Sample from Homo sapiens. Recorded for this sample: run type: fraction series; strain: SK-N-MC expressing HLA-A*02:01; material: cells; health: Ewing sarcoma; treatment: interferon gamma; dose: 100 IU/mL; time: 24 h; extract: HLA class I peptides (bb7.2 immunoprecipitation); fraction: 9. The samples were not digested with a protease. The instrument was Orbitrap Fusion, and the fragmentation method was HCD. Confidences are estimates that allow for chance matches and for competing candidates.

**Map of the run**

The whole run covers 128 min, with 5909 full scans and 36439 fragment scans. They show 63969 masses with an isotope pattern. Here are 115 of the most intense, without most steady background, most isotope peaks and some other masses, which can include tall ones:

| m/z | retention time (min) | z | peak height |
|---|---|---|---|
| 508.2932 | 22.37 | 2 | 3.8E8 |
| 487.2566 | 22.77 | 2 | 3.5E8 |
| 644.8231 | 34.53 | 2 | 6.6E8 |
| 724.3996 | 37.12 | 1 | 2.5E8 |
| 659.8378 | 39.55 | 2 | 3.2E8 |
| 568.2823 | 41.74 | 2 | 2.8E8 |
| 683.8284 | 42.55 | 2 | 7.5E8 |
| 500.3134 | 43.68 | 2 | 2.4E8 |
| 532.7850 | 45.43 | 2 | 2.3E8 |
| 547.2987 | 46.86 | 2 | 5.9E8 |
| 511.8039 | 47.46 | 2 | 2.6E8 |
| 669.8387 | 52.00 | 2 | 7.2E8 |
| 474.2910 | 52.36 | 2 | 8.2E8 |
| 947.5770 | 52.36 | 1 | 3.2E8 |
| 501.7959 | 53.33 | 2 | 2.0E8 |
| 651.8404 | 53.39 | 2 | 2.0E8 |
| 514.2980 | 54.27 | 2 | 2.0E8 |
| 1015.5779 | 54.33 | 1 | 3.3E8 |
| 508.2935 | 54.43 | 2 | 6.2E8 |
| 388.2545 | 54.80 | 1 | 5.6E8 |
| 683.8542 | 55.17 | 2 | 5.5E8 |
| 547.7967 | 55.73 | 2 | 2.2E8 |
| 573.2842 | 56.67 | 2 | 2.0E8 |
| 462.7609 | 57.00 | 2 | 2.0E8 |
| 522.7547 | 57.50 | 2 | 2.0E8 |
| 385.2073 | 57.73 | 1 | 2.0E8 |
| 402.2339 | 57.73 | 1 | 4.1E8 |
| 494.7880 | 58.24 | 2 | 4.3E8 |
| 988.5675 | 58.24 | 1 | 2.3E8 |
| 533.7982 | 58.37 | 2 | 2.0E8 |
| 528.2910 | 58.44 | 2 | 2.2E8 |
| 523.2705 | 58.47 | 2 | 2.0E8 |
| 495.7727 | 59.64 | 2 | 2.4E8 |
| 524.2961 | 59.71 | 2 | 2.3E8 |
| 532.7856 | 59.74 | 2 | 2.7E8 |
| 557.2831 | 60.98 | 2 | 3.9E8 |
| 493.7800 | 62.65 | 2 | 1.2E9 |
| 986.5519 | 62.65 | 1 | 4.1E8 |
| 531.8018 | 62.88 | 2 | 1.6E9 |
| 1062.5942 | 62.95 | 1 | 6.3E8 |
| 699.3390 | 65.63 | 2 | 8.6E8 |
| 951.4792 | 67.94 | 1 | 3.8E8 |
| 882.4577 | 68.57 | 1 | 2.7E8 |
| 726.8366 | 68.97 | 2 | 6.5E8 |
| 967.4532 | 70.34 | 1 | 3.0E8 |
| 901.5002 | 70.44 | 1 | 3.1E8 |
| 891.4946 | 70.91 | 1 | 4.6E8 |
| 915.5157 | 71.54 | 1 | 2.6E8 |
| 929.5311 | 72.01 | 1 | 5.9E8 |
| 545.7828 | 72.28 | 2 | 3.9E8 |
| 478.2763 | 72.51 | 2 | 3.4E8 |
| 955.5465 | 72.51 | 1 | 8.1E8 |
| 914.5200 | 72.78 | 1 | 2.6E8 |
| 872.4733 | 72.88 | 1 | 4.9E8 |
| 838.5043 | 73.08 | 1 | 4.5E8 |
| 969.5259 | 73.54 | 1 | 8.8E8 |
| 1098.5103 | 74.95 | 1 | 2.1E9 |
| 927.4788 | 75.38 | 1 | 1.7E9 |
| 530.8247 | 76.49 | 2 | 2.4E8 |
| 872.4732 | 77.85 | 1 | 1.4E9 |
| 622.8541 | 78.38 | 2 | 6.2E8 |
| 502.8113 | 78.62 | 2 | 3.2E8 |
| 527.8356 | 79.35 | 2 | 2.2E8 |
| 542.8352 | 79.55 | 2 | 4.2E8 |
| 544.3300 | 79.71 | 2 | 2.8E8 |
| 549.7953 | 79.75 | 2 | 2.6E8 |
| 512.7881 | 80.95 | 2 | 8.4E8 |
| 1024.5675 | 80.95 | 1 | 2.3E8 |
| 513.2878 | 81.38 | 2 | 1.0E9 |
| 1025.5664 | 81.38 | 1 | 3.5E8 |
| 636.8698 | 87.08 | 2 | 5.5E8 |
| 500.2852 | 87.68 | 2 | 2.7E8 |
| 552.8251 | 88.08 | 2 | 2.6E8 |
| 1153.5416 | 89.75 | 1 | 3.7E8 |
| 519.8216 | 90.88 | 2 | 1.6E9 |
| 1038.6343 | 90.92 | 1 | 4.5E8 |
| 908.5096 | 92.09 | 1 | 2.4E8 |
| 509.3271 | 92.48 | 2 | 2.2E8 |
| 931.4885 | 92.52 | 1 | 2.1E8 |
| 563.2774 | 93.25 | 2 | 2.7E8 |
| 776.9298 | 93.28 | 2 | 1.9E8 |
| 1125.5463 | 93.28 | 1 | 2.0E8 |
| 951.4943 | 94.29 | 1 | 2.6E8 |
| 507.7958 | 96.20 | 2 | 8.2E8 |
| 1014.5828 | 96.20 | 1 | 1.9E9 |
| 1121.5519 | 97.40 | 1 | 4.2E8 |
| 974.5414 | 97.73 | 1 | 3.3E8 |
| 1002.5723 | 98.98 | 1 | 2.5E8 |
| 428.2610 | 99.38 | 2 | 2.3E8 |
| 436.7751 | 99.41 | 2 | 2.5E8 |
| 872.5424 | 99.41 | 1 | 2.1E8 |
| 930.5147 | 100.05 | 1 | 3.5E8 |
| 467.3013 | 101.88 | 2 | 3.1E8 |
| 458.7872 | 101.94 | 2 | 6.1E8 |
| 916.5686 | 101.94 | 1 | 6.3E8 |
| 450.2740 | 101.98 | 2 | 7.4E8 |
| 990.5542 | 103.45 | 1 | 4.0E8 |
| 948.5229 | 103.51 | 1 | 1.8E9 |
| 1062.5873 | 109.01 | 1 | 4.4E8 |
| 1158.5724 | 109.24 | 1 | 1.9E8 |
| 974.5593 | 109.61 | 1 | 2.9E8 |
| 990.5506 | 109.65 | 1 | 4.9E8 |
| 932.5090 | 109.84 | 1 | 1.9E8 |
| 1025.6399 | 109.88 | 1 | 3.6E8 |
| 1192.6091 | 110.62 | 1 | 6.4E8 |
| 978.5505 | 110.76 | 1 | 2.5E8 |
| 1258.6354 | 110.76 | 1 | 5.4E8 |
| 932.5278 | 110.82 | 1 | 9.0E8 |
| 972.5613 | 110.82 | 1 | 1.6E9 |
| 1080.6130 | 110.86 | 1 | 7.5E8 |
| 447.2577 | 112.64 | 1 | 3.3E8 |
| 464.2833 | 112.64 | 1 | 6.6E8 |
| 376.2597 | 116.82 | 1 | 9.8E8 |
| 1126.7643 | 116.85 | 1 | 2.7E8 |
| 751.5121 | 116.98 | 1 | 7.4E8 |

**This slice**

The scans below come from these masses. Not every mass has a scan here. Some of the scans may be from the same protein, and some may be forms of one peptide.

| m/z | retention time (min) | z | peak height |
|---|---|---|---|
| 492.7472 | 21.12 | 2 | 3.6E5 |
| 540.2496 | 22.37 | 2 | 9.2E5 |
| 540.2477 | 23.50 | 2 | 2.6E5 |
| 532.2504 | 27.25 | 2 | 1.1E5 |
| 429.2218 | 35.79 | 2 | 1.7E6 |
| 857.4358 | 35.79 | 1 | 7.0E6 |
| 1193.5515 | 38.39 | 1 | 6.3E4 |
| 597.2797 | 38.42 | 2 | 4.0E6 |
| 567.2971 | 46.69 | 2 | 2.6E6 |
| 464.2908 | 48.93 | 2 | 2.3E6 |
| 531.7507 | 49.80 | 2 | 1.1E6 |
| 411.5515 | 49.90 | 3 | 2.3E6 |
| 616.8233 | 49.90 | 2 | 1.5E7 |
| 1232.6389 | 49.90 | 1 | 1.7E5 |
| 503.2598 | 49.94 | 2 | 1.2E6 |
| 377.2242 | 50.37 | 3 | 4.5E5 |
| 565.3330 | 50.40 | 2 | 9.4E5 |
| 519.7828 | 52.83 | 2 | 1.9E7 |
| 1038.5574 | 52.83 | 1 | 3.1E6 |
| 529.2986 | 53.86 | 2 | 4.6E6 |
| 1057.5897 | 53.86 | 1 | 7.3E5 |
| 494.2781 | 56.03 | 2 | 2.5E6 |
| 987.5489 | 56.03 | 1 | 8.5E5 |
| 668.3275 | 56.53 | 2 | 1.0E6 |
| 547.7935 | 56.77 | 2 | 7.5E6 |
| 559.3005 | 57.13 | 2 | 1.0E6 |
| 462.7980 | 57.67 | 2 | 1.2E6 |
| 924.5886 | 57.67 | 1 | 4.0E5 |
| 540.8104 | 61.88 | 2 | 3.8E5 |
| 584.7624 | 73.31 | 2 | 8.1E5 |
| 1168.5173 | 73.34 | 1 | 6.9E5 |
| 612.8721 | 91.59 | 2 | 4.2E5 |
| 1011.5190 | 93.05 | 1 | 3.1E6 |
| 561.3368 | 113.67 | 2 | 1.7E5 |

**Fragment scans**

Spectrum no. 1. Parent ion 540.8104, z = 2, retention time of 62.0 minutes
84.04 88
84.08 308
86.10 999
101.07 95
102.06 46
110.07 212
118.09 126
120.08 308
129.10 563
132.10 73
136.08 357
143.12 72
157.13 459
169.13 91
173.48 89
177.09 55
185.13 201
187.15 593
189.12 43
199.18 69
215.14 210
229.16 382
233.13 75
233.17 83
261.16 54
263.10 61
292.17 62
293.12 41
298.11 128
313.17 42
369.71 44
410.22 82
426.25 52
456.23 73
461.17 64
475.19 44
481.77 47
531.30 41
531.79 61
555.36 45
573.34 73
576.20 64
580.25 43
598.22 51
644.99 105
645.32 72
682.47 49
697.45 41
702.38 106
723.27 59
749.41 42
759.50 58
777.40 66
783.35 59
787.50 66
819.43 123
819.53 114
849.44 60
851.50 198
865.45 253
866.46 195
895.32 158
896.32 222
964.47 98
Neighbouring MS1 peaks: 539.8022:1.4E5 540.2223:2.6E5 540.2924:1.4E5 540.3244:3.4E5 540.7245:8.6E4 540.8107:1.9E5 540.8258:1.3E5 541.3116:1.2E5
Peak identities:
imm L/I: 86.10
a2: 187.15
y2-NH3: 229.16
imm F: 120.08
imm K-NH3: 84.08
b2: 215.14
y1: 118.09
imm E-H2O: 84.04
y7-NH3: 849.44
y8-NH3²⁺: 481.77
imm E: 102.06
Proposed peptide: TILEKCFKV
Est. probability: 0.30

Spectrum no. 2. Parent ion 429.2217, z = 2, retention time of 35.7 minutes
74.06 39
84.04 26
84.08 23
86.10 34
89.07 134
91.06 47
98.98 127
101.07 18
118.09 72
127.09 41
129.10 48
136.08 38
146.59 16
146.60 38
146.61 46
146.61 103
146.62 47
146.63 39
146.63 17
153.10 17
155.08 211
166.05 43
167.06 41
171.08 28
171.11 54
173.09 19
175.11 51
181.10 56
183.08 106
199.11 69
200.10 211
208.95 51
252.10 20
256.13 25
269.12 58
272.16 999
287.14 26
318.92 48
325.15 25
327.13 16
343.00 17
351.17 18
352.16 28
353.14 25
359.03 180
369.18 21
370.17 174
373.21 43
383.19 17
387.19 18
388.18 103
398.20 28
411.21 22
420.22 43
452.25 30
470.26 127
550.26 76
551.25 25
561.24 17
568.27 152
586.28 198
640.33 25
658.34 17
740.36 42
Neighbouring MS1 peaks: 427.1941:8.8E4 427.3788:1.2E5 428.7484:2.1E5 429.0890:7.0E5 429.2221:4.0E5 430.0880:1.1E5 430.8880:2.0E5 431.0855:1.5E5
Peak identities:
y3: 272.16
internal PG: 155.08
b2: 200.10
b6: 586.28
b4-H2O: 370.17
b6-H2O: 568.27
y5: 470.26
b2-NH3: 183.08
b4: 388.18
y1: 118.09
internal TP: 199.11
b3-H2O: 269.12
internal TP-H2O: 181.10
internal TP-CO: 171.11
y2: 175.11
parent-H2O²⁺: 420.22
y4: 373.21
b8: 740.36
internal PG-CO: 127.09
imm T: 74.06
y5-H2O: 452.25
b3: 287.14
imm Q-NH3: 84.04
y7-H2O: 640.33
internal TPG: 256.13
internal STPT: 387.19
imm Q: 101.07
y7: 658.34
Proposed peptide: AQSTPTPGV
Est. probability: 0.99

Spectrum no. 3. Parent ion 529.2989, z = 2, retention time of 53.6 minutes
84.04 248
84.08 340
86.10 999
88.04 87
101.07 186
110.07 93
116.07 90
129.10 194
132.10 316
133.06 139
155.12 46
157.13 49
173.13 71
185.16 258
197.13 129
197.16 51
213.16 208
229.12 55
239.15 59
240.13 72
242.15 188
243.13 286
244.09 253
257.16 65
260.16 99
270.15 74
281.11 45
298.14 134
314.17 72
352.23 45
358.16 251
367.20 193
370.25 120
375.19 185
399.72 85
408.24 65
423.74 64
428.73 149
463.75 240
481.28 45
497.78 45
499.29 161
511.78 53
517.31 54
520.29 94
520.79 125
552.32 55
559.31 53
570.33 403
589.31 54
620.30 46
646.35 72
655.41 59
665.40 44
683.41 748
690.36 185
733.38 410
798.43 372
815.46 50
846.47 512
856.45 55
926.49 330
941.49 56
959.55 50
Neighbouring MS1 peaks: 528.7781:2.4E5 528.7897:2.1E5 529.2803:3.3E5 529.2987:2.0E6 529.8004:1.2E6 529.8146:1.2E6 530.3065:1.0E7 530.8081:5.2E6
Peak identities:
imm L/I: 86.10
b6: 683.41
b5: 570.33
b7: 798.43
imm K-NH3: 84.08
b8: 926.49
y1: 132.10
y2-NH3: 243.13
internal DQ: 244.09
y3-NH3: 358.16
imm E-H2O: 84.04
b8²⁺: 463.75
y2-H2O: 242.15
imm Q: 101.07
y3: 375.19
b4: 499.29
parent-NH3²⁺: 520.79
b3: 370.25
y2: 260.16
parent-H2O²⁺: 520.29
imm D: 88.04
b7²⁺: 399.72
b2-NH3: 240.13
internal LEA: 314.17
b2: 257.16
a6: 655.41
b2-H2O: 239.15
internal ID: 229.12
b5-H2O: 552.32
y5: 559.31
b3-H2O: 352.23
b4-H2O: 481.28
b6-H2O: 665.40
Proposed peptide: KQLEAIDQL
Est. probability: 0.99

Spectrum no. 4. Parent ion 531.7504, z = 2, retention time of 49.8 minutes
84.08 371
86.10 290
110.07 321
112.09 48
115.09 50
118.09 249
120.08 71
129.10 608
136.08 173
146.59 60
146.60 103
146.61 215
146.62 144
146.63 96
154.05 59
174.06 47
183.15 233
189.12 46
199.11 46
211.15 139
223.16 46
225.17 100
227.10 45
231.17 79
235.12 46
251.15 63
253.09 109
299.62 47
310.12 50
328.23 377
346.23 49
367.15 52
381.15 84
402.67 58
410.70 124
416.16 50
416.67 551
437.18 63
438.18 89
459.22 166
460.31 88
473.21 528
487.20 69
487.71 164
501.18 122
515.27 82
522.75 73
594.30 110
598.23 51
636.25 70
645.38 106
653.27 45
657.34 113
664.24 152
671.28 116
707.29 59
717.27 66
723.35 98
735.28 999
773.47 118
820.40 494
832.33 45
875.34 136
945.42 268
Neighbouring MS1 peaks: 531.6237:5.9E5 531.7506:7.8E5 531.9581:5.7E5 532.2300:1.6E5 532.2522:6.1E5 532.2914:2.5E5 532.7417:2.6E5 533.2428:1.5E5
Peak identities:
b6: 735.28
b7²⁺: 416.67
b8²⁺: 473.21
y3: 328.23
imm H: 110.07
imm L/I: 86.10
b8: 945.42
y1: 118.09
internal PL-CO: 183.15
imm Y: 136.08
b5: 664.24
internal PL: 211.15
b4: 501.18
b6-CH4SO: 671.28
internal HD: 253.09
y2: 231.17
parent-H2O²⁺: 522.75
a5: 636.25
internal HDYA: 487.20
b6-H2O: 717.27
b4-CH4SO: 437.18
a6: 707.29
internal HDY: 416.16
b7: 832.33
Proposed peptide: TM[+15.9949]HDYAPLV
Est. probability: 0.99

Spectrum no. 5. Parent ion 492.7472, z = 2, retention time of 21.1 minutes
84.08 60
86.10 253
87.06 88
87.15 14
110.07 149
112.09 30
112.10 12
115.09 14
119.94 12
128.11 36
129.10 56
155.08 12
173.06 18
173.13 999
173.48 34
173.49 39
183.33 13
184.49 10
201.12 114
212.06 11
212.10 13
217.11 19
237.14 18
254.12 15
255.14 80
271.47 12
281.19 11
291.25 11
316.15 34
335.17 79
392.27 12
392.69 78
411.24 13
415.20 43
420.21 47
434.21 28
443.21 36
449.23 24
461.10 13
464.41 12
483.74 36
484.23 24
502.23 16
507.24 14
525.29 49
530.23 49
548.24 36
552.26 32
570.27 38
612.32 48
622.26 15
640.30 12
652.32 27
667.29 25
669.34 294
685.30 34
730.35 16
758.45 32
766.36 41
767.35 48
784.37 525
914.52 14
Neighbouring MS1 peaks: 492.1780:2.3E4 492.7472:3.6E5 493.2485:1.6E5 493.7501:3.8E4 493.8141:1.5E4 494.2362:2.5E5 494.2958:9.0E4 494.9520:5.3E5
Peak identities:
a2: 173.13
y7: 784.37
y6: 669.34
imm L/I: 86.10
imm H: 110.07
b2: 201.12
imm N: 87.06
y2: 255.14
y6²⁺: 335.17
y7²⁺: 392.69
y4: 525.29
y5: 612.32
y7-NH3: 767.35
internal GSNR: 415.20
y7-H2O: 766.36
parent-H2O²⁺: 483.74
b3: 316.15
imm R-NH3: 112.09
b8²⁺: 434.21
y6-NH3: 652.32
parent-NH3²⁺: 484.23
y8²⁺: 449.23
internal DG: 173.06
y2-H2O: 237.14
b7: 730.35
y3: 411.24
Proposed peptide: SLDGSNRHV
Est. probability: 0.99

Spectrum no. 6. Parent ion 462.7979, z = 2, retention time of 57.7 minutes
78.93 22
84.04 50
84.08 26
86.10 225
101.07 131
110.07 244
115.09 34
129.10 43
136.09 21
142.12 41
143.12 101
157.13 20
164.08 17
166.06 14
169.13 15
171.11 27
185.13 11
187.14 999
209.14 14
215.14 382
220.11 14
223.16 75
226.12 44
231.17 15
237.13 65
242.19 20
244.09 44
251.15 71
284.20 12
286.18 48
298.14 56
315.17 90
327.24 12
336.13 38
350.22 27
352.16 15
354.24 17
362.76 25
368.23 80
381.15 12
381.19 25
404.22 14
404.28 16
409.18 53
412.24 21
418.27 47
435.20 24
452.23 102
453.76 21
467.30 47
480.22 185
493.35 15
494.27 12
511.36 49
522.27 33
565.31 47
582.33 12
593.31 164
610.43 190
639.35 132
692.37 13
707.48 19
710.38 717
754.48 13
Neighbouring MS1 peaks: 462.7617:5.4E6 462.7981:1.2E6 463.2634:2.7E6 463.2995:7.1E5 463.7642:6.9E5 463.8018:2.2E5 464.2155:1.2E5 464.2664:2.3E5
Peak identities:
imm L/I: 86.10
b6: 610.43
imm Q: 101.07
a2: 143.12
y3: 315.17
y3-NH3: 298.14
imm Q-NH3: 84.04
b5: 511.36
b8²⁺: 418.27
b2: 171.11
imm K-NH3: 84.08
b7: 707.48
b7²⁺: 354.24
b5-H2O: 493.35
y7: 754.48
b3: 284.20
Proposed peptide: GLLKVVPQA
Est. probability: 0.99
Probable second peptide in the scan: TLAGDVHIV/2 at m/z 462.76, with b2 215.14, y2 231.17, b3 286.18, y3 368.23, y4 467.30, y5 582.33, y6 639.35, y7 710.38

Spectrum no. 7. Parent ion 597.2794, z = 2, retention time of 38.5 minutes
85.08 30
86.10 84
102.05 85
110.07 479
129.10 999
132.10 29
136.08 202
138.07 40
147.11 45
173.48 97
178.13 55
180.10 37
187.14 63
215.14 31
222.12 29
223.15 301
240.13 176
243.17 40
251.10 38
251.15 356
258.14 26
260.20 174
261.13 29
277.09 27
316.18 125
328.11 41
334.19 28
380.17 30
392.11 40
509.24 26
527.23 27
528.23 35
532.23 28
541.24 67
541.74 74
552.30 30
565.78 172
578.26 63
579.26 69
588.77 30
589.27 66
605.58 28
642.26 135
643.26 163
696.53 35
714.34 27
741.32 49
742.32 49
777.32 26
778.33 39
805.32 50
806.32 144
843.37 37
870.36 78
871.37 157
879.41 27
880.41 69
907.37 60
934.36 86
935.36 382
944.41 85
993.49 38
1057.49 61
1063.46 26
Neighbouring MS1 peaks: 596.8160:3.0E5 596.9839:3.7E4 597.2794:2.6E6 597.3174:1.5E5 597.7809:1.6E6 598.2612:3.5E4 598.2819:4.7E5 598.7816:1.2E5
Peak identities:
imm H: 110.07
b2: 251.15
a2: 223.15
imm Y: 136.08
y2: 260.20
b5: 642.26
b7: 934.36
imm E: 102.05
imm L/I: 86.10
b7-CH4SO: 870.36
b5-CH4SO: 578.26
b6: 805.32
b6-CH4SO: 741.32
y2-NH3: 243.17
internal M[+15.9949]ED: 392.11
y4: 552.30
b3-H2O: 380.17
y1: 132.10
b3-CH4SO: 334.19
b4: 527.23
y7-CH4SO: 879.41
a6: 777.32
Proposed peptide: HLM[+15.9949]EDYEKL
Est. probability: 0.99

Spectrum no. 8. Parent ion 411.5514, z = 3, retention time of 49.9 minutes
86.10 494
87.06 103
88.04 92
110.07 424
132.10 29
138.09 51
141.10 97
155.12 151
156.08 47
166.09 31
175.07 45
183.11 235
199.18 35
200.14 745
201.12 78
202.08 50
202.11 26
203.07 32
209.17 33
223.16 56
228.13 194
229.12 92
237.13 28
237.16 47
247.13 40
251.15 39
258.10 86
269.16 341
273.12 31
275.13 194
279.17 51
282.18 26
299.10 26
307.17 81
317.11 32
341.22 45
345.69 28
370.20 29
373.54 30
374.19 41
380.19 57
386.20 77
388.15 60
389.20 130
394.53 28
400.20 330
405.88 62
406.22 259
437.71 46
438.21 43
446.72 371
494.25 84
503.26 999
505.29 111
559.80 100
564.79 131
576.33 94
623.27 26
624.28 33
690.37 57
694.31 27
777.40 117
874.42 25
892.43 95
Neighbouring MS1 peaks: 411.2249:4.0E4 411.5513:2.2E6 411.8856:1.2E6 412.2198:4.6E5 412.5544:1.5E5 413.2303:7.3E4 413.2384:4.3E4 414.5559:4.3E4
Peak identities:
y9²⁺: 503.26
a2: 200.14
imm L/I: 86.10
imm H: 110.07
y8²⁺: 446.72
y2: 269.16
y3: 406.22
b2: 228.13
internal HH: 275.13
y7²⁺: 389.20
y7: 777.40
y4: 505.29
a1: 87.06
y10²⁺: 559.80
y8: 892.43
y5: 576.33
imm D: 88.04
internal LD: 229.12
y9-H2O²⁺: 494.25
internal LD-CO: 201.12
parent-NH3³⁺: 405.88
internal DSNA: 388.15
y6: 690.37
internal SN: 202.08
y8-H2O²⁺: 437.71
b3: 341.22
internal DS-CO: 175.07
y8-NH3²⁺: 438.21
internal VHH: 374.19
internal HH-CO: 247.13
y2-H2O: 251.15
internal DSN: 317.11
internal DS: 203.07
internal SNA: 273.12
y10³⁺: 373.54
y1: 132.10
internal VH: 237.13
y6²⁺: 345.69
internal DSN-H2O: 299.10
y8-H2O: 874.42
Proposed peptide: NLLDSNAVHHI
Est. probability: 0.99

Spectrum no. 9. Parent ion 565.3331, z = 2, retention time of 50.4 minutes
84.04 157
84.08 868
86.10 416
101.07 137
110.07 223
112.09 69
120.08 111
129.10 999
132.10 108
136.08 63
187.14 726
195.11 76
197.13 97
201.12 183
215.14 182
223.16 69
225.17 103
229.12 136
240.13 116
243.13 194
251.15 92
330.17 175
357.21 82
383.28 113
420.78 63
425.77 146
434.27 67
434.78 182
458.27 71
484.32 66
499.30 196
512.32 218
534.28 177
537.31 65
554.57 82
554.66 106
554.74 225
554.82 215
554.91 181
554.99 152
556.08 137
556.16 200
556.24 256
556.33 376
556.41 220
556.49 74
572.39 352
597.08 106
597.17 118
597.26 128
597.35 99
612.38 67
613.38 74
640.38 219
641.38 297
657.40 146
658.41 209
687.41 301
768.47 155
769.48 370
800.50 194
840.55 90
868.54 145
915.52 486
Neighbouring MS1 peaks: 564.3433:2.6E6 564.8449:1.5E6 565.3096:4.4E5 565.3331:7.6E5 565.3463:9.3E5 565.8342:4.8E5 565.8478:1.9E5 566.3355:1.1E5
Peak identities:
imm K-NH3: 84.08
a2: 187.14
y8: 915.52
imm L/I: 86.10
parent-H2O²⁺: 556.33
y5: 572.39
y6: 687.41
y7: 800.50
b2: 215.14
b3: 330.17
y1: 132.10
b2-H2O: 197.13
y8²⁺: 458.27
imm R-NH3: 112.09
Proposed peptide: TLDIDGVRKI
Est. probability: 0.99
Probable second peptide in the scan: RLLEQKVEL/2 at m/z 564.34, with b3 383.28, b4 512.32, b5 640.38, b6 768.47

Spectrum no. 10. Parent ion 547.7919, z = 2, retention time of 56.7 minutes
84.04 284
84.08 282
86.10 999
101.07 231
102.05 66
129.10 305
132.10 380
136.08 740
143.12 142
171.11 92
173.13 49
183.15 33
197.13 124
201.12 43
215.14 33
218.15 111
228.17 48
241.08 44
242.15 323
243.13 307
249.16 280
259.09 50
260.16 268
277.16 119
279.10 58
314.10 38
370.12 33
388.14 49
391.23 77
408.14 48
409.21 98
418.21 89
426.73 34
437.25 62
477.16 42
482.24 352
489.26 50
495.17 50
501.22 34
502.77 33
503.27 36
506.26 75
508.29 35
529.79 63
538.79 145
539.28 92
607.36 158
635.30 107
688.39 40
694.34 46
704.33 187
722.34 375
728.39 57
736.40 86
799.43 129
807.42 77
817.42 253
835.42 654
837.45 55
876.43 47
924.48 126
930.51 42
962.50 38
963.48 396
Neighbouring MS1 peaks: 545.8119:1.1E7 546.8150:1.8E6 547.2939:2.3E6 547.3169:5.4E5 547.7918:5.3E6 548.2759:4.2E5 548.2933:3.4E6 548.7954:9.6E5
Peak identities:
imm L/I: 86.10
imm Y: 136.08
b7: 835.42
b8: 963.48
y1: 132.10
b6: 722.34
b8²⁺: 482.24
y2-H2O: 242.15
y2-NH3: 243.13
imm E-H2O: 84.04
imm K-NH3: 84.08
y2: 260.16
imm Q: 101.07
b6-H2O: 704.33
parent-H2O²⁺: 538.79
b5: 635.30
b7-H2O²⁺: 409.21
b7²⁺: 418.21
a7: 807.42
b3: 391.23
b4: 506.26
imm E: 102.05
internal YD: 279.10
internal YDES: 495.17
internal SI-CO: 173.13
b2: 228.17
internal YDE: 408.14
a6: 694.34
internal SI: 201.12
Proposed peptide: KVYDESIQL
Est. probability: 0.99
Probable second peptide in the scan: GLSTEGIYRV/2 at m/z 547.80, with b2 171.11, y3 437.25, y5 607.36, y6 736.40, y7 837.45, y8 924.48

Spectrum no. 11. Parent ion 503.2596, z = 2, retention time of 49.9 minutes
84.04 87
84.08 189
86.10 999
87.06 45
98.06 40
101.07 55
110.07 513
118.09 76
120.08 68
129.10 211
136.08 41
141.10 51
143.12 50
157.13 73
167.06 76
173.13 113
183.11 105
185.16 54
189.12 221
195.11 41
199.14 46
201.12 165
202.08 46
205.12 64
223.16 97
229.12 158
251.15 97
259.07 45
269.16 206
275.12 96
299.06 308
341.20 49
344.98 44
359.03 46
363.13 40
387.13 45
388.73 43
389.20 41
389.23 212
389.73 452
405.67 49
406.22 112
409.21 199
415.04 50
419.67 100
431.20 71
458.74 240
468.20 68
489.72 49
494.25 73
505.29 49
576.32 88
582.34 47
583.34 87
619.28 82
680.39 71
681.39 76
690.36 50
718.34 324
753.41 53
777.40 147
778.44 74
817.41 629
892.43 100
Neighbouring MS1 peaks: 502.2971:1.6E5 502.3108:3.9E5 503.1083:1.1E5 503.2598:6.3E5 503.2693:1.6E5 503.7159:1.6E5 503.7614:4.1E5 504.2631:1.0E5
Relative to scan 8, this peptide measures about 227.13 Da lighter. Shared peaks include that scan's y2, y3, y4, y5, y7, y7²⁺ and y8.
Peak identities:
imm L/I: 86.10
imm H: 110.07
y2: 269.16
a2: 201.12
b2: 229.12
y7: 777.40
y3: 406.22
y8: 892.43
y2-H2O: 251.15
y5: 576.32
parent-H2O²⁺: 494.25
y4: 505.29
imm N: 87.06
y7²⁺: 389.20
Proposed peptide: LDSNAVHHI
Est. probability: 0.99

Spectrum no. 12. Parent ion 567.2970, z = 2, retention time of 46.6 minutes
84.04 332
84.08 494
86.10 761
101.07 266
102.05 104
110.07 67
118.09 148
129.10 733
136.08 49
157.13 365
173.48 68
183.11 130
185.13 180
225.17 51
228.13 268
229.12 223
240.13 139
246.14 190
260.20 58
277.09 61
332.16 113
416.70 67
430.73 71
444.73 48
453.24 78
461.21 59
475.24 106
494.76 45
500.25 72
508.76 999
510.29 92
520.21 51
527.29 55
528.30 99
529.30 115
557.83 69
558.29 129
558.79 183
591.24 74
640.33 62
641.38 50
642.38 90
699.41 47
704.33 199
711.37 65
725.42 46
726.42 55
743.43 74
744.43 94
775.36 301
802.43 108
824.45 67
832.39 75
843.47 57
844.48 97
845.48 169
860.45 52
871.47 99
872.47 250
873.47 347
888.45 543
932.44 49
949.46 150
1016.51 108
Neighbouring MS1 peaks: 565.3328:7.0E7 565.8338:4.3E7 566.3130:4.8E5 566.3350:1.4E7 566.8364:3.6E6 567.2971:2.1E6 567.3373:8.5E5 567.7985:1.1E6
Peak identities:
b9²⁺: 508.76
imm L/I: 86.10
b8: 888.45
imm K-NH3: 84.08
a2: 157.13
imm E-H2O: 84.04
b7: 775.36
y2-H2O: 228.13
imm Q: 101.07
y2-NH3: 229.12
b6: 704.33
y2: 246.14
parent-NH3²⁺: 558.79
b2: 185.13
y8: 949.46
y1: 118.09
parent-H2O²⁺: 558.29
b3: 332.16
y7: 802.43
b9: 1016.51
y8²⁺: 475.24
imm E: 102.05
b9-NH3²⁺: 500.25
b8-CH4SO: 824.45
b7-CH4SO: 711.37
b6-CH4SO: 640.33
internal M[+15.9949]E: 277.09
b4: 461.21
a8: 860.45
internal M[+15.9949]EKD: 520.21
y8-NH3: 932.44
b8²⁺: 444.73
Proposed peptide: ALM[+15.9949]EKDALQV
Est. probability: 0.99

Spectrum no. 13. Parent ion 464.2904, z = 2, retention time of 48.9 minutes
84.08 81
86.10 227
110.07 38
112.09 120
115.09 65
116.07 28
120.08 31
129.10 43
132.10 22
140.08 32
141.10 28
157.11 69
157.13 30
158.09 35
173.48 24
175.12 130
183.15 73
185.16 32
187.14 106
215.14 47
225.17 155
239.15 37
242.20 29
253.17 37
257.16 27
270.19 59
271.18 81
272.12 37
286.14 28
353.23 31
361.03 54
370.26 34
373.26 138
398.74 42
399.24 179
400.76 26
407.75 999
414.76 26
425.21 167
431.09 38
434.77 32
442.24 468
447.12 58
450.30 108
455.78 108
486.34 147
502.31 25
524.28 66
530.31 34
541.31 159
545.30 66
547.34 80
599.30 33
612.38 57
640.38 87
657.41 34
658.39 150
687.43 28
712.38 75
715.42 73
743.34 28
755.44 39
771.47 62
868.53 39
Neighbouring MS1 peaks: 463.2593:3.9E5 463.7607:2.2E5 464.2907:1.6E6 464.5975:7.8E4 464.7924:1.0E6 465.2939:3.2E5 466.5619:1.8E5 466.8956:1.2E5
Peak identities:
b4: 442.24
imm L/I: 86.10
b4-NH3: 425.21
b5: 541.31
y6: 658.39
y4: 486.34
imm R-NH3: 112.09
parent-NH3²⁺: 455.78
b6: 640.38
y2-NH3: 271.18
b5-NH3: 524.28
y7: 771.47
b2: 270.19
a6: 612.38
b7²⁺: 398.74
internal GDV: 272.12
b2-NH3: 253.17
a2: 242.20
internal IGD: 286.14
y1: 132.10
Proposed peptide: RIGDVVRI
Est. probability: 0.98

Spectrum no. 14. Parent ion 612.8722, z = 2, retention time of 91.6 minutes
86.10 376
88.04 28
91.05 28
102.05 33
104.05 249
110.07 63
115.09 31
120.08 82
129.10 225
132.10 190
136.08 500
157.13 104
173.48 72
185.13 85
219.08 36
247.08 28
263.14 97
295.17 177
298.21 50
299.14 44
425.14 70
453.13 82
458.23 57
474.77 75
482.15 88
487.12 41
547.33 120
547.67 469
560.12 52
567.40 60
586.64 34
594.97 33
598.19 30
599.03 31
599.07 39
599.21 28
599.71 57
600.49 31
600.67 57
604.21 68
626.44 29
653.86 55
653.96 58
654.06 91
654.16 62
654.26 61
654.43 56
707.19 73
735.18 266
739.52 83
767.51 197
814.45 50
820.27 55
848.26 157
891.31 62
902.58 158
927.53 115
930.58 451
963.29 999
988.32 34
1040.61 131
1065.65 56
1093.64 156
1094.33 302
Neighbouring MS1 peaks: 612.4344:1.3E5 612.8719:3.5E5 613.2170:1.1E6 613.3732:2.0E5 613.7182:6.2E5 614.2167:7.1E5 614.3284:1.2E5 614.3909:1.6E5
Peak identities:
imm Y: 136.08
b8: 930.58
imm L/I: 86.10
b7: 767.51
y1: 132.10
y2: 295.17
a8: 902.58
b9: 1093.64
y8: 1040.61
b9²⁺: 547.33
y7: 927.53
a2: 157.13
b2: 185.13
a7: 739.52
b5: 567.40
y3: 458.23
a9: 1065.65
b6: 654.43
y6: 814.45
b3: 298.21
a6: 626.44
Proposed peptide: ALILRSIYYL
Est. probability: 0.99

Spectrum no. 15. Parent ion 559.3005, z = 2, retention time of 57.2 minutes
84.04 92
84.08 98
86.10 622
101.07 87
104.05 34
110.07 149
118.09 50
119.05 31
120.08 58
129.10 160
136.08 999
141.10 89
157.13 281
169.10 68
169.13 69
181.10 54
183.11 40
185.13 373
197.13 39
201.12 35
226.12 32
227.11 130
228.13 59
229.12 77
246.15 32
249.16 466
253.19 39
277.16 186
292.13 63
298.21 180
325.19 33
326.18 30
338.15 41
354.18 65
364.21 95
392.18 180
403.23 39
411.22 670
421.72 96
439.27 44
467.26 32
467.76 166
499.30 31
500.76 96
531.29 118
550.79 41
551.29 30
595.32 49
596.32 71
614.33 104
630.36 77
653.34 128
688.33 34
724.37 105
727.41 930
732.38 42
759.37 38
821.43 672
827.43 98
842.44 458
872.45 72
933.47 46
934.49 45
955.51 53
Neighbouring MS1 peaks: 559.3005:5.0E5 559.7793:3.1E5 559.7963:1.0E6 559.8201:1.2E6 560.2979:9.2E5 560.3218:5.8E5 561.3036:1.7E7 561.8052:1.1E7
Relative to scan 12, the neutral mass is about 15.99 Da lighter. The peaks in common include that scan's b2, y1 and y2. Moved by the same mass, divided by the ion's charge: scan 12's b6 to 688.33, b7 to 759.37, b8 to 872.45, b9²⁺ to 500.76, y8 to 933.47.
Peak identities:
imm L/I: 86.10
b2: 185.13
a2: 157.13
imm K-NH3: 84.08
b9²⁺: 500.76
imm E-H2O: 84.04
imm Q: 101.07
y2-NH3: 229.12
b8: 872.45
y2-H2O: 228.13
y1: 118.09
y8: 933.47
b7: 759.37
imm M: 104.05
b6: 688.33
y2: 246.15
Proposed peptide: ALMEKDALQV
Est. probability: 0.95

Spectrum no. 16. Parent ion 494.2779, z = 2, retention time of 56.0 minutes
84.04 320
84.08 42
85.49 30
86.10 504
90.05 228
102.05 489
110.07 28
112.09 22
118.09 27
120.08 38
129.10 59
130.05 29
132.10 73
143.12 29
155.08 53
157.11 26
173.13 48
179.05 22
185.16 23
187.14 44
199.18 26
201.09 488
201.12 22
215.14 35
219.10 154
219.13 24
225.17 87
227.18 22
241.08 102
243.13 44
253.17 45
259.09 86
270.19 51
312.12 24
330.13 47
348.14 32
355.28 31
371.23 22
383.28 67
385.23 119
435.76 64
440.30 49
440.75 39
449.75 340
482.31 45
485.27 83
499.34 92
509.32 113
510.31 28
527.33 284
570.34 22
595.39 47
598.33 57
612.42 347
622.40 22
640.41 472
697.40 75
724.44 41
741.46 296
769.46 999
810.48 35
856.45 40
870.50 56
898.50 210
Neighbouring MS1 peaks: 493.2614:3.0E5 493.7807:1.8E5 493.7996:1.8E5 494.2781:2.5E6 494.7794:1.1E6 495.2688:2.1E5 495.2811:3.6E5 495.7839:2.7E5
Peak identities:
b7: 769.46
imm L/I: 86.10
imm E: 102.05
y2-H2O: 201.09
b6: 640.41
a6: 612.42
b8²⁺: 449.75
imm E-H2O: 84.04
a7: 741.46
b5: 527.33
y1: 90.05
b8: 898.50
y2: 219.10
b7²⁺: 385.23
b5-H2O: 509.32
internal EE-H2O: 241.08
a5: 499.34
internal EE: 259.09
parent-H2O²⁺: 485.27
b3: 383.28
a8: 870.50
b2: 270.19
b4: 440.30
internal SL-CO: 173.13
y3-H2O: 330.13
b2-NH3: 253.17
internal LE: 243.13
b8-H2O²⁺: 440.75
internal LE-CO: 215.14
y3: 348.14
a3: 355.28
b5-NH3: 510.31
internal LL-CO: 199.18
imm R-NH3: 112.09
internal SL: 201.12
b6-H2O: 622.40
internal LL: 227.18
Proposed peptide: RLLGSLEEA
Est. probability: 0.99

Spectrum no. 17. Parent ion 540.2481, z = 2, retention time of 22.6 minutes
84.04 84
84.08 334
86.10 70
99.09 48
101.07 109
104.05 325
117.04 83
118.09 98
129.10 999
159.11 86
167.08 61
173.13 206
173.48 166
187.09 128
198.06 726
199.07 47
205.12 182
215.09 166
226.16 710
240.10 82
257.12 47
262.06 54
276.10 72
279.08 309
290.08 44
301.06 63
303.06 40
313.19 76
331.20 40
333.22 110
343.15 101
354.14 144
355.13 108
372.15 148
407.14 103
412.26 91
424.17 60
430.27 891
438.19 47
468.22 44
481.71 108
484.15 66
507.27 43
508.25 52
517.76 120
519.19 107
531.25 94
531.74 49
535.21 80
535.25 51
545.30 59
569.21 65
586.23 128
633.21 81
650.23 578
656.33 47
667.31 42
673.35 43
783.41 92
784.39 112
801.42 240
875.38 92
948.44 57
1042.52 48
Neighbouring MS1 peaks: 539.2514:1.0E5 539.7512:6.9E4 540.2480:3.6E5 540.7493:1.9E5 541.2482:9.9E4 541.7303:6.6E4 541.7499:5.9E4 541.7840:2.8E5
Peak identities:
y4: 430.27
b5: 650.23
imm K-NH3: 84.08
imm M: 104.05
b2: 279.08
y7: 801.42
y2: 205.12
b2-CH4SO: 215.09
internal QQD: 372.15
b5-CH4SO: 586.23
y7-NH3: 784.39
y3: 333.22
imm Q: 101.07
b8²⁺: 481.71
internal M[+15.9949]QQD: 519.19
b3: 407.14
b3-CH4SO: 343.15
y1: 118.09
parent-H2O²⁺: 531.25
y7-H2O: 783.41
b7: 875.38
y4-H2O: 412.26
imm Q-NH3: 84.04
b5-NH3: 633.21
b4: 535.21
internal PKS: 313.19
y5: 545.30
parent-CH4SO²⁺: 508.25
parent-NH3²⁺: 531.74
b7²⁺: 438.19
y6-NH3: 656.33
y6: 673.35
Proposed peptide: MM[+15.9949]QQDPKSV
Est. probability: 0.65
Lower-ranked matches: M[+15.9949]MQQDPKSV (prob. 0.30)

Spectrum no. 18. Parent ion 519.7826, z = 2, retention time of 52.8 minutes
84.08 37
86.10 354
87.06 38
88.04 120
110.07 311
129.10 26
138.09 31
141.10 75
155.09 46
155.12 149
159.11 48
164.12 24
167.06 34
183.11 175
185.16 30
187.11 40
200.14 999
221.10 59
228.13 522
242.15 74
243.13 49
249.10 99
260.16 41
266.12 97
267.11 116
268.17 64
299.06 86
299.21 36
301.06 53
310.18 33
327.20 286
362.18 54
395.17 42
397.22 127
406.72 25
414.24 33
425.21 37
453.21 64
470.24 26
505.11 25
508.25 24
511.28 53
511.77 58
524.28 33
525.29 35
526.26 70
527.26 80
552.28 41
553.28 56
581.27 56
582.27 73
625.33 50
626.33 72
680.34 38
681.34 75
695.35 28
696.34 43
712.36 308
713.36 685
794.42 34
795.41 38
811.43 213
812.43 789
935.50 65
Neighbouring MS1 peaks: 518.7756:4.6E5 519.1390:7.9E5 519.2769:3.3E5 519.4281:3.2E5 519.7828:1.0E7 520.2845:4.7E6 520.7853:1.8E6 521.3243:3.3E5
Peak identities:
a2: 200.14
b2: 228.13
imm L/I: 86.10
imm H: 110.07
y6: 712.36
b3: 327.20
y7: 811.43
y3: 397.22
internal EH: 267.11
internal EH-H2O: 249.10
internal HQ: 266.12
y2-H2O: 242.15
y4: 526.26
internal SVEH: 453.21
y5: 625.33
y2-NH3: 243.13
internal VS-CO: 159.11
internal EHQ: 395.17
y2: 260.16
internal VS: 187.11
a1: 87.06
a3: 299.21
b4: 414.24
b3-NH3: 310.18
y4-H2O: 508.25
Proposed peptide: NLVSVEHQL
Est. probability: 0.99

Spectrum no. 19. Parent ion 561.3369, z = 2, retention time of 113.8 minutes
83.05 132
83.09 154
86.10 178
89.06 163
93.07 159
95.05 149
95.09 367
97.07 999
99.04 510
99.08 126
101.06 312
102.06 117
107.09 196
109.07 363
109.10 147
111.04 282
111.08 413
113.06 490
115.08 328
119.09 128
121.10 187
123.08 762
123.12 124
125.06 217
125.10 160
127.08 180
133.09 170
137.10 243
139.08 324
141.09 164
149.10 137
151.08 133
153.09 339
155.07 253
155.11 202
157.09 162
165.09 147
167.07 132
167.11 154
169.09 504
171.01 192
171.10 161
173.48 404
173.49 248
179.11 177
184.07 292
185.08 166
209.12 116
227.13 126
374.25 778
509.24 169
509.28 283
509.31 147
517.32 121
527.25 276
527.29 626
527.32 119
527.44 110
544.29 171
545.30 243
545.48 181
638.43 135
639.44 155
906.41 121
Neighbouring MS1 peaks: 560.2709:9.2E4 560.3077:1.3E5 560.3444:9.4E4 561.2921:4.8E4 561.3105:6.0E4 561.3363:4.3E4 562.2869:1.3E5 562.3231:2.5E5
Peak identities: -
Proposed peptide: unidentified

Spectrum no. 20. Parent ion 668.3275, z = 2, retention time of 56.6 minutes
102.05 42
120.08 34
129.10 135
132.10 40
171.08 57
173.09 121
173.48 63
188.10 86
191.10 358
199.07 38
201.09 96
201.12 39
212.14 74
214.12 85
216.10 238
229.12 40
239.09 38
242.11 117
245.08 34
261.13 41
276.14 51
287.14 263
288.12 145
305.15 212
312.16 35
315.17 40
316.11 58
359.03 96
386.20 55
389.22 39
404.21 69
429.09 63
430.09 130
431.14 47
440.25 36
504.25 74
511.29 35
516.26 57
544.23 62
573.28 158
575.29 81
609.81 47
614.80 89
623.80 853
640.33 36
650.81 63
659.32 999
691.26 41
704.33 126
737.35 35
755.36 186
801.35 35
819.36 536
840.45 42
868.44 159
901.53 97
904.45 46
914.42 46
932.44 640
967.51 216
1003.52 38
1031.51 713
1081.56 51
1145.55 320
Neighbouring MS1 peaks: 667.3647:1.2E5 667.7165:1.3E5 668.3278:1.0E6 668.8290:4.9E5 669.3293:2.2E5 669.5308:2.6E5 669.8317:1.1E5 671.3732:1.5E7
Peak identities:
parent-H2O²⁺: 659.32
b11²⁺: 623.80
b9: 1031.51
b8: 932.44
b7: 819.36
y2: 191.10
b10: 1145.55
y3-H2O: 287.14
internal NT: 216.10
b9-CH4SO: 967.51
y3: 305.15
b7-CH4SO: 755.36
b8-CH4SO: 868.44
b10²⁺: 573.28
y3-NH3: 288.12
b6: 704.33
y2-H2O: 173.09
internal AE: 201.09
b11-H2O²⁺: 614.80
internal NT-CO: 188.10
internal VN: 214.12
b5: 575.29
b4: 504.25
b2-CH4SO: 212.14
y4: 404.21
internal DAE: 316.11
b9²⁺: 516.26
y4-H2O: 386.20
b2: 276.14
b10-CH4SO: 1081.56
internal DAED: 431.14
a8: 904.45
b8-H2O: 914.42
imm E: 102.05
internal M[+15.9949]L: 261.13
internal VNT: 315.17
internal LD: 229.12
internal LD-CO: 201.12
b3: 389.22
a9: 1003.52
b4-CH4SO: 440.25
b6-CH4SO: 640.33
b5-CH4SO: 511.29
b7-H2O: 801.35
internal ED: 245.08
Proposed peptide: KM[+15.9949]LDAEDIVNTA
Est. probability: 0.99

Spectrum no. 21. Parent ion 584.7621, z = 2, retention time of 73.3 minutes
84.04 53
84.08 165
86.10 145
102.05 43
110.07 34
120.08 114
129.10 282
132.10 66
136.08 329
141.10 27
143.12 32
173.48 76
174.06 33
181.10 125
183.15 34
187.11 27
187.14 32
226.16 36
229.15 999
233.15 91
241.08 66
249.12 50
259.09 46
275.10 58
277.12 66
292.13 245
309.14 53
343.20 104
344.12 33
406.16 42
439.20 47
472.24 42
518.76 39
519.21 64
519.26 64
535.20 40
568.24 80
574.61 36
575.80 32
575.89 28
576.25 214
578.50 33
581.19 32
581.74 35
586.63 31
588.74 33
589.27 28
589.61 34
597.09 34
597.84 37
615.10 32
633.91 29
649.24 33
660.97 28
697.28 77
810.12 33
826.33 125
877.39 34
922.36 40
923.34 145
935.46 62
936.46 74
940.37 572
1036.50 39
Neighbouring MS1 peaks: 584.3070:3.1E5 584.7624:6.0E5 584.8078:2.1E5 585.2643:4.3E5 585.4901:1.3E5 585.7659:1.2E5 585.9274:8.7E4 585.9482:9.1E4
Peak identities:
y2: 229.15
b7: 940.37
imm Y: 136.08
b2: 292.13
parent-NH3²⁺: 576.25
b7-NH3: 923.34
imm L/I: 86.10
b6: 826.33
imm F: 120.08
y3: 343.20
b4: 568.24
b5: 697.28
y1: 132.10
internal FE: 277.12
internal EE-H2O: 241.08
b2-NH3: 275.10
imm E-H2O: 84.04
internal FE-CO: 249.12
b3: 439.20
internal EE: 259.09
imm E: 102.05
y4: 472.24
internal FEE: 406.16
internal FEEE: 535.20
b7-H2O: 922.36
y7: 877.39
Proposed peptide: YQFEEENPL
Est. probability: 0.99

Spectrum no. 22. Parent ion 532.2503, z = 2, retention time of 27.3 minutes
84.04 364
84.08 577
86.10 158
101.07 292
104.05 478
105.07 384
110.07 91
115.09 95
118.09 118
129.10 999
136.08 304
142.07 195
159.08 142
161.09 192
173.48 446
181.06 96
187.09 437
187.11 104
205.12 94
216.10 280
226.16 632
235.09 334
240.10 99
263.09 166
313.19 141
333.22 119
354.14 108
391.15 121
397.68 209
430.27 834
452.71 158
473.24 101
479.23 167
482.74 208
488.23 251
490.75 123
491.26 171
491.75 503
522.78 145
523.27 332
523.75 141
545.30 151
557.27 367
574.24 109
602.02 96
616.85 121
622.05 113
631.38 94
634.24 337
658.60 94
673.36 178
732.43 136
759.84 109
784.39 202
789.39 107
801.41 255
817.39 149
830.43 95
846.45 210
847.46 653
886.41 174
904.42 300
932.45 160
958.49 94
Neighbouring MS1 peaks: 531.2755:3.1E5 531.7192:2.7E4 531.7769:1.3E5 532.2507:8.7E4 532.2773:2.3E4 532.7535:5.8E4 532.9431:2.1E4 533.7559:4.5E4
Peak identities:
y4: 430.27
imm K-NH3: 84.08
imm M: 104.05
imm Q-NH3: 84.04
b5: 634.24
a2: 235.09
imm Q: 101.07
y7: 801.41
y7-NH3: 784.39
y6: 673.36
b2: 263.09
y8: 932.45
y5: 545.30
internal PKS: 313.19
b3: 391.15
y3: 333.22
y1: 118.09
y2-H2O: 187.11
y2: 205.12
Proposed peptide: MMQQDPKSV
Est. probability: 0.99

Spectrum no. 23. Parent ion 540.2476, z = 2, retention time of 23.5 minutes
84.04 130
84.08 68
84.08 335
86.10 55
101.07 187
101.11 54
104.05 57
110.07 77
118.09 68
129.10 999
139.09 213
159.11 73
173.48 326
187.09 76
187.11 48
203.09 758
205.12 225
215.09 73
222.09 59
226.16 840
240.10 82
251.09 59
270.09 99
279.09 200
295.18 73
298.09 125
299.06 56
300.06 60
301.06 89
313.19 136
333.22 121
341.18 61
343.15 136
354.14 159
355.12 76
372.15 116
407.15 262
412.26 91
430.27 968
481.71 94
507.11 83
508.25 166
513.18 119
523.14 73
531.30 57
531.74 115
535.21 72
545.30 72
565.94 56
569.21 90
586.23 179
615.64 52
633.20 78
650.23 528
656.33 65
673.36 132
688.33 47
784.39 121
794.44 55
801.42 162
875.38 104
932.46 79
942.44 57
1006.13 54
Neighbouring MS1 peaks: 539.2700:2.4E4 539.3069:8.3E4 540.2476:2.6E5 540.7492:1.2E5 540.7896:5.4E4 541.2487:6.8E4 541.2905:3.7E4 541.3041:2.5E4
Relative to scan 22, this peptide measures about 15.99 Da heavier. The peaks in common include scan 22's y1, y2, y3, y4, y5, y6, y7 and y8. Shifted by that mass: scan 22's b2 to 279.09, b3 to 407.15, b5 to 650.23.
Peak identities:
y4: 430.27
b5: 650.23
imm K-NH3: 84.08
b3: 407.15
y2: 205.12
b2: 279.09
imm Q: 101.07
b5-CH4SO: 586.23
parent-CH4SO²⁺: 508.25
y7: 801.42
internal PKS: 313.19
b3-CH4SO: 343.15
y6: 673.36
imm Q-NH3: 84.04
y7-NH3: 784.39
y3: 333.22
internal QQD: 372.15
parent-NH3²⁺: 531.74
b7: 875.38
b8²⁺: 481.71
y4-H2O: 412.26
y8: 932.46
b5-NH3: 633.20
b2-CH4SO: 215.09
internal PKS-H2O: 295.18
b4: 535.21
y5: 545.30
y1: 118.09
y6-NH3: 656.33
internal DPK: 341.18
a2: 251.09
imm M: 104.05
imm K: 101.11
y2-H2O: 187.11
Proposed peptide: M[+15.9949]MQQDPKSV
Est. probability: 0.95

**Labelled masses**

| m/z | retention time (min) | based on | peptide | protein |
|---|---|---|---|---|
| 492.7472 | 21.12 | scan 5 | SLDGSNRHV | LRP1 |
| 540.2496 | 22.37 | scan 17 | MM[+15.9949]QQDPKSV (site uncertain) | NCOA6 |
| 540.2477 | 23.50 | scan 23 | M[+15.9949]MQQDPKSV | NCOA6 |
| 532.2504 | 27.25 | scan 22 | MMQQDPKSV | NCOA6 |
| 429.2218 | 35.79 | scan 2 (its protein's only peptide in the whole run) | AQSTPTPGV | PRRC2A (rests on one peptide) |
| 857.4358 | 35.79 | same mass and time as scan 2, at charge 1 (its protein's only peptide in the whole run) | AQSTPTPGV | PRRC2A (rests on one peptide) |
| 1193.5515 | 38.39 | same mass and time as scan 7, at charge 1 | HLM[+15.9949]EDYEKL | ACTN4 |
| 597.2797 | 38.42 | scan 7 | HLM[+15.9949]EDYEKL | ACTN4 |
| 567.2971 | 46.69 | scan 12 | ALM[+15.9949]EKDALQV | RAB34 |
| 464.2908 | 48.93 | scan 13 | RIGDVVRI | RAB34 |
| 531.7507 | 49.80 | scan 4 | TM[+15.9949]HDYAPLV | ITPR3 |
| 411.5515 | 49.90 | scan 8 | NLLDSNAVHHI | MAT2B |
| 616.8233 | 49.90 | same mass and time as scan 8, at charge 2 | NLLDSNAVHHI | MAT2B |
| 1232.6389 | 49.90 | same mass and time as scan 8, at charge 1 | NLLDSNAVHHI | MAT2B |
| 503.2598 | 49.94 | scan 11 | LDSNAVHHI | MAT2B |
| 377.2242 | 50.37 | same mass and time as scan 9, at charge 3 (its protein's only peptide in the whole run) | TLDIDGVRKI | GPHN (rests on one peptide) |
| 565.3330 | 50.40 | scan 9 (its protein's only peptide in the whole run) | TLDIDGVRKI | GPHN (rests on one peptide) |
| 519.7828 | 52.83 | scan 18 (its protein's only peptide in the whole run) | NLVSVEHQL | ZNF274 (rests on one peptide) |
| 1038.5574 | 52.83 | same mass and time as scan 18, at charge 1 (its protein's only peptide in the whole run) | NLVSVEHQL | ZNF274 (rests on one peptide) |
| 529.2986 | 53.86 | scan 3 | KQLEAIDQL | ACTN4 |
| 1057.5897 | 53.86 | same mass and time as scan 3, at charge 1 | KQLEAIDQL | ACTN4 |
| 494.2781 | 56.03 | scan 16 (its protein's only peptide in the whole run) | RLLGSLEEA | CROCC (rests on one peptide) |
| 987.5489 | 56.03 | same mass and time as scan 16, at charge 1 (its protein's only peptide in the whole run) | RLLGSLEEA | CROCC (rests on one peptide) |
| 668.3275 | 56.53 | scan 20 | KM[+15.9949]LDAEDIVNTA | ACTN4 |
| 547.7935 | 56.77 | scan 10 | KVYDESIQL | LRP1 |
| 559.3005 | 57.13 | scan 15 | ALMEKDALQV | RAB34 |
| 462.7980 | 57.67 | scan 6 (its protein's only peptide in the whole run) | GLLKVVPQA | HECTD3 (rests on one peptide) |
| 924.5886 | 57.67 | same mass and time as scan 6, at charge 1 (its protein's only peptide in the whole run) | GLLKVVPQA | HECTD3 (rests on one peptide) |
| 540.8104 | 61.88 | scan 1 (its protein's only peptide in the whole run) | TILEKCFKV (only a guess) | ORC3, if the peptide is right (rests on one peptide) |
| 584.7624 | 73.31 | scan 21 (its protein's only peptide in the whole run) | YQFEEENPL | PEX5 (rests on one peptide) |
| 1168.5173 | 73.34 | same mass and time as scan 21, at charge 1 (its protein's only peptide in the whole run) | YQFEEENPL | PEX5 (rests on one peptide) |
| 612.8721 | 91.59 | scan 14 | ALILRSIYYL | ITPR3 |
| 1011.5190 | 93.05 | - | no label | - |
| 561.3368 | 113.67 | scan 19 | no label | - |

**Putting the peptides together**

- Scans 3, 7 and 20: 3 peptides of Alpha-actinin-4 (ACTN4, O43707). These scans cover residues 239-250, 293-301 and 521-529 of its 911 residues.
- Scans 4 and 14: 2 peptides of Inositol 1,4,5-trisphosphate-gated calcium channel ITPR3 (ITPR3, Q14573). These scans cover residues 1063-1071 and 2267-2276 of its 2671 residues.
- Scans 5 and 10: 2 peptides of Prolow-density lipoprotein receptor-related protein 1 (LRP1, Q07954). These scans cover residues 1834-1842 and 3217-3225 of its 4544 residues.
- Scans 8 and 11: 2 peptides of Methionine adenosyltransferase 2 subunit beta (MAT2B, Q9NZL9). These scans cover residues 71-81 of its 334 residues.
- Scans 12, 13 and 15: 2 peptides of Ras-related protein Rab-34 (RAB34, Q9BZG1). These scans cover residues 177-186 and 232-239 of its 259 residues.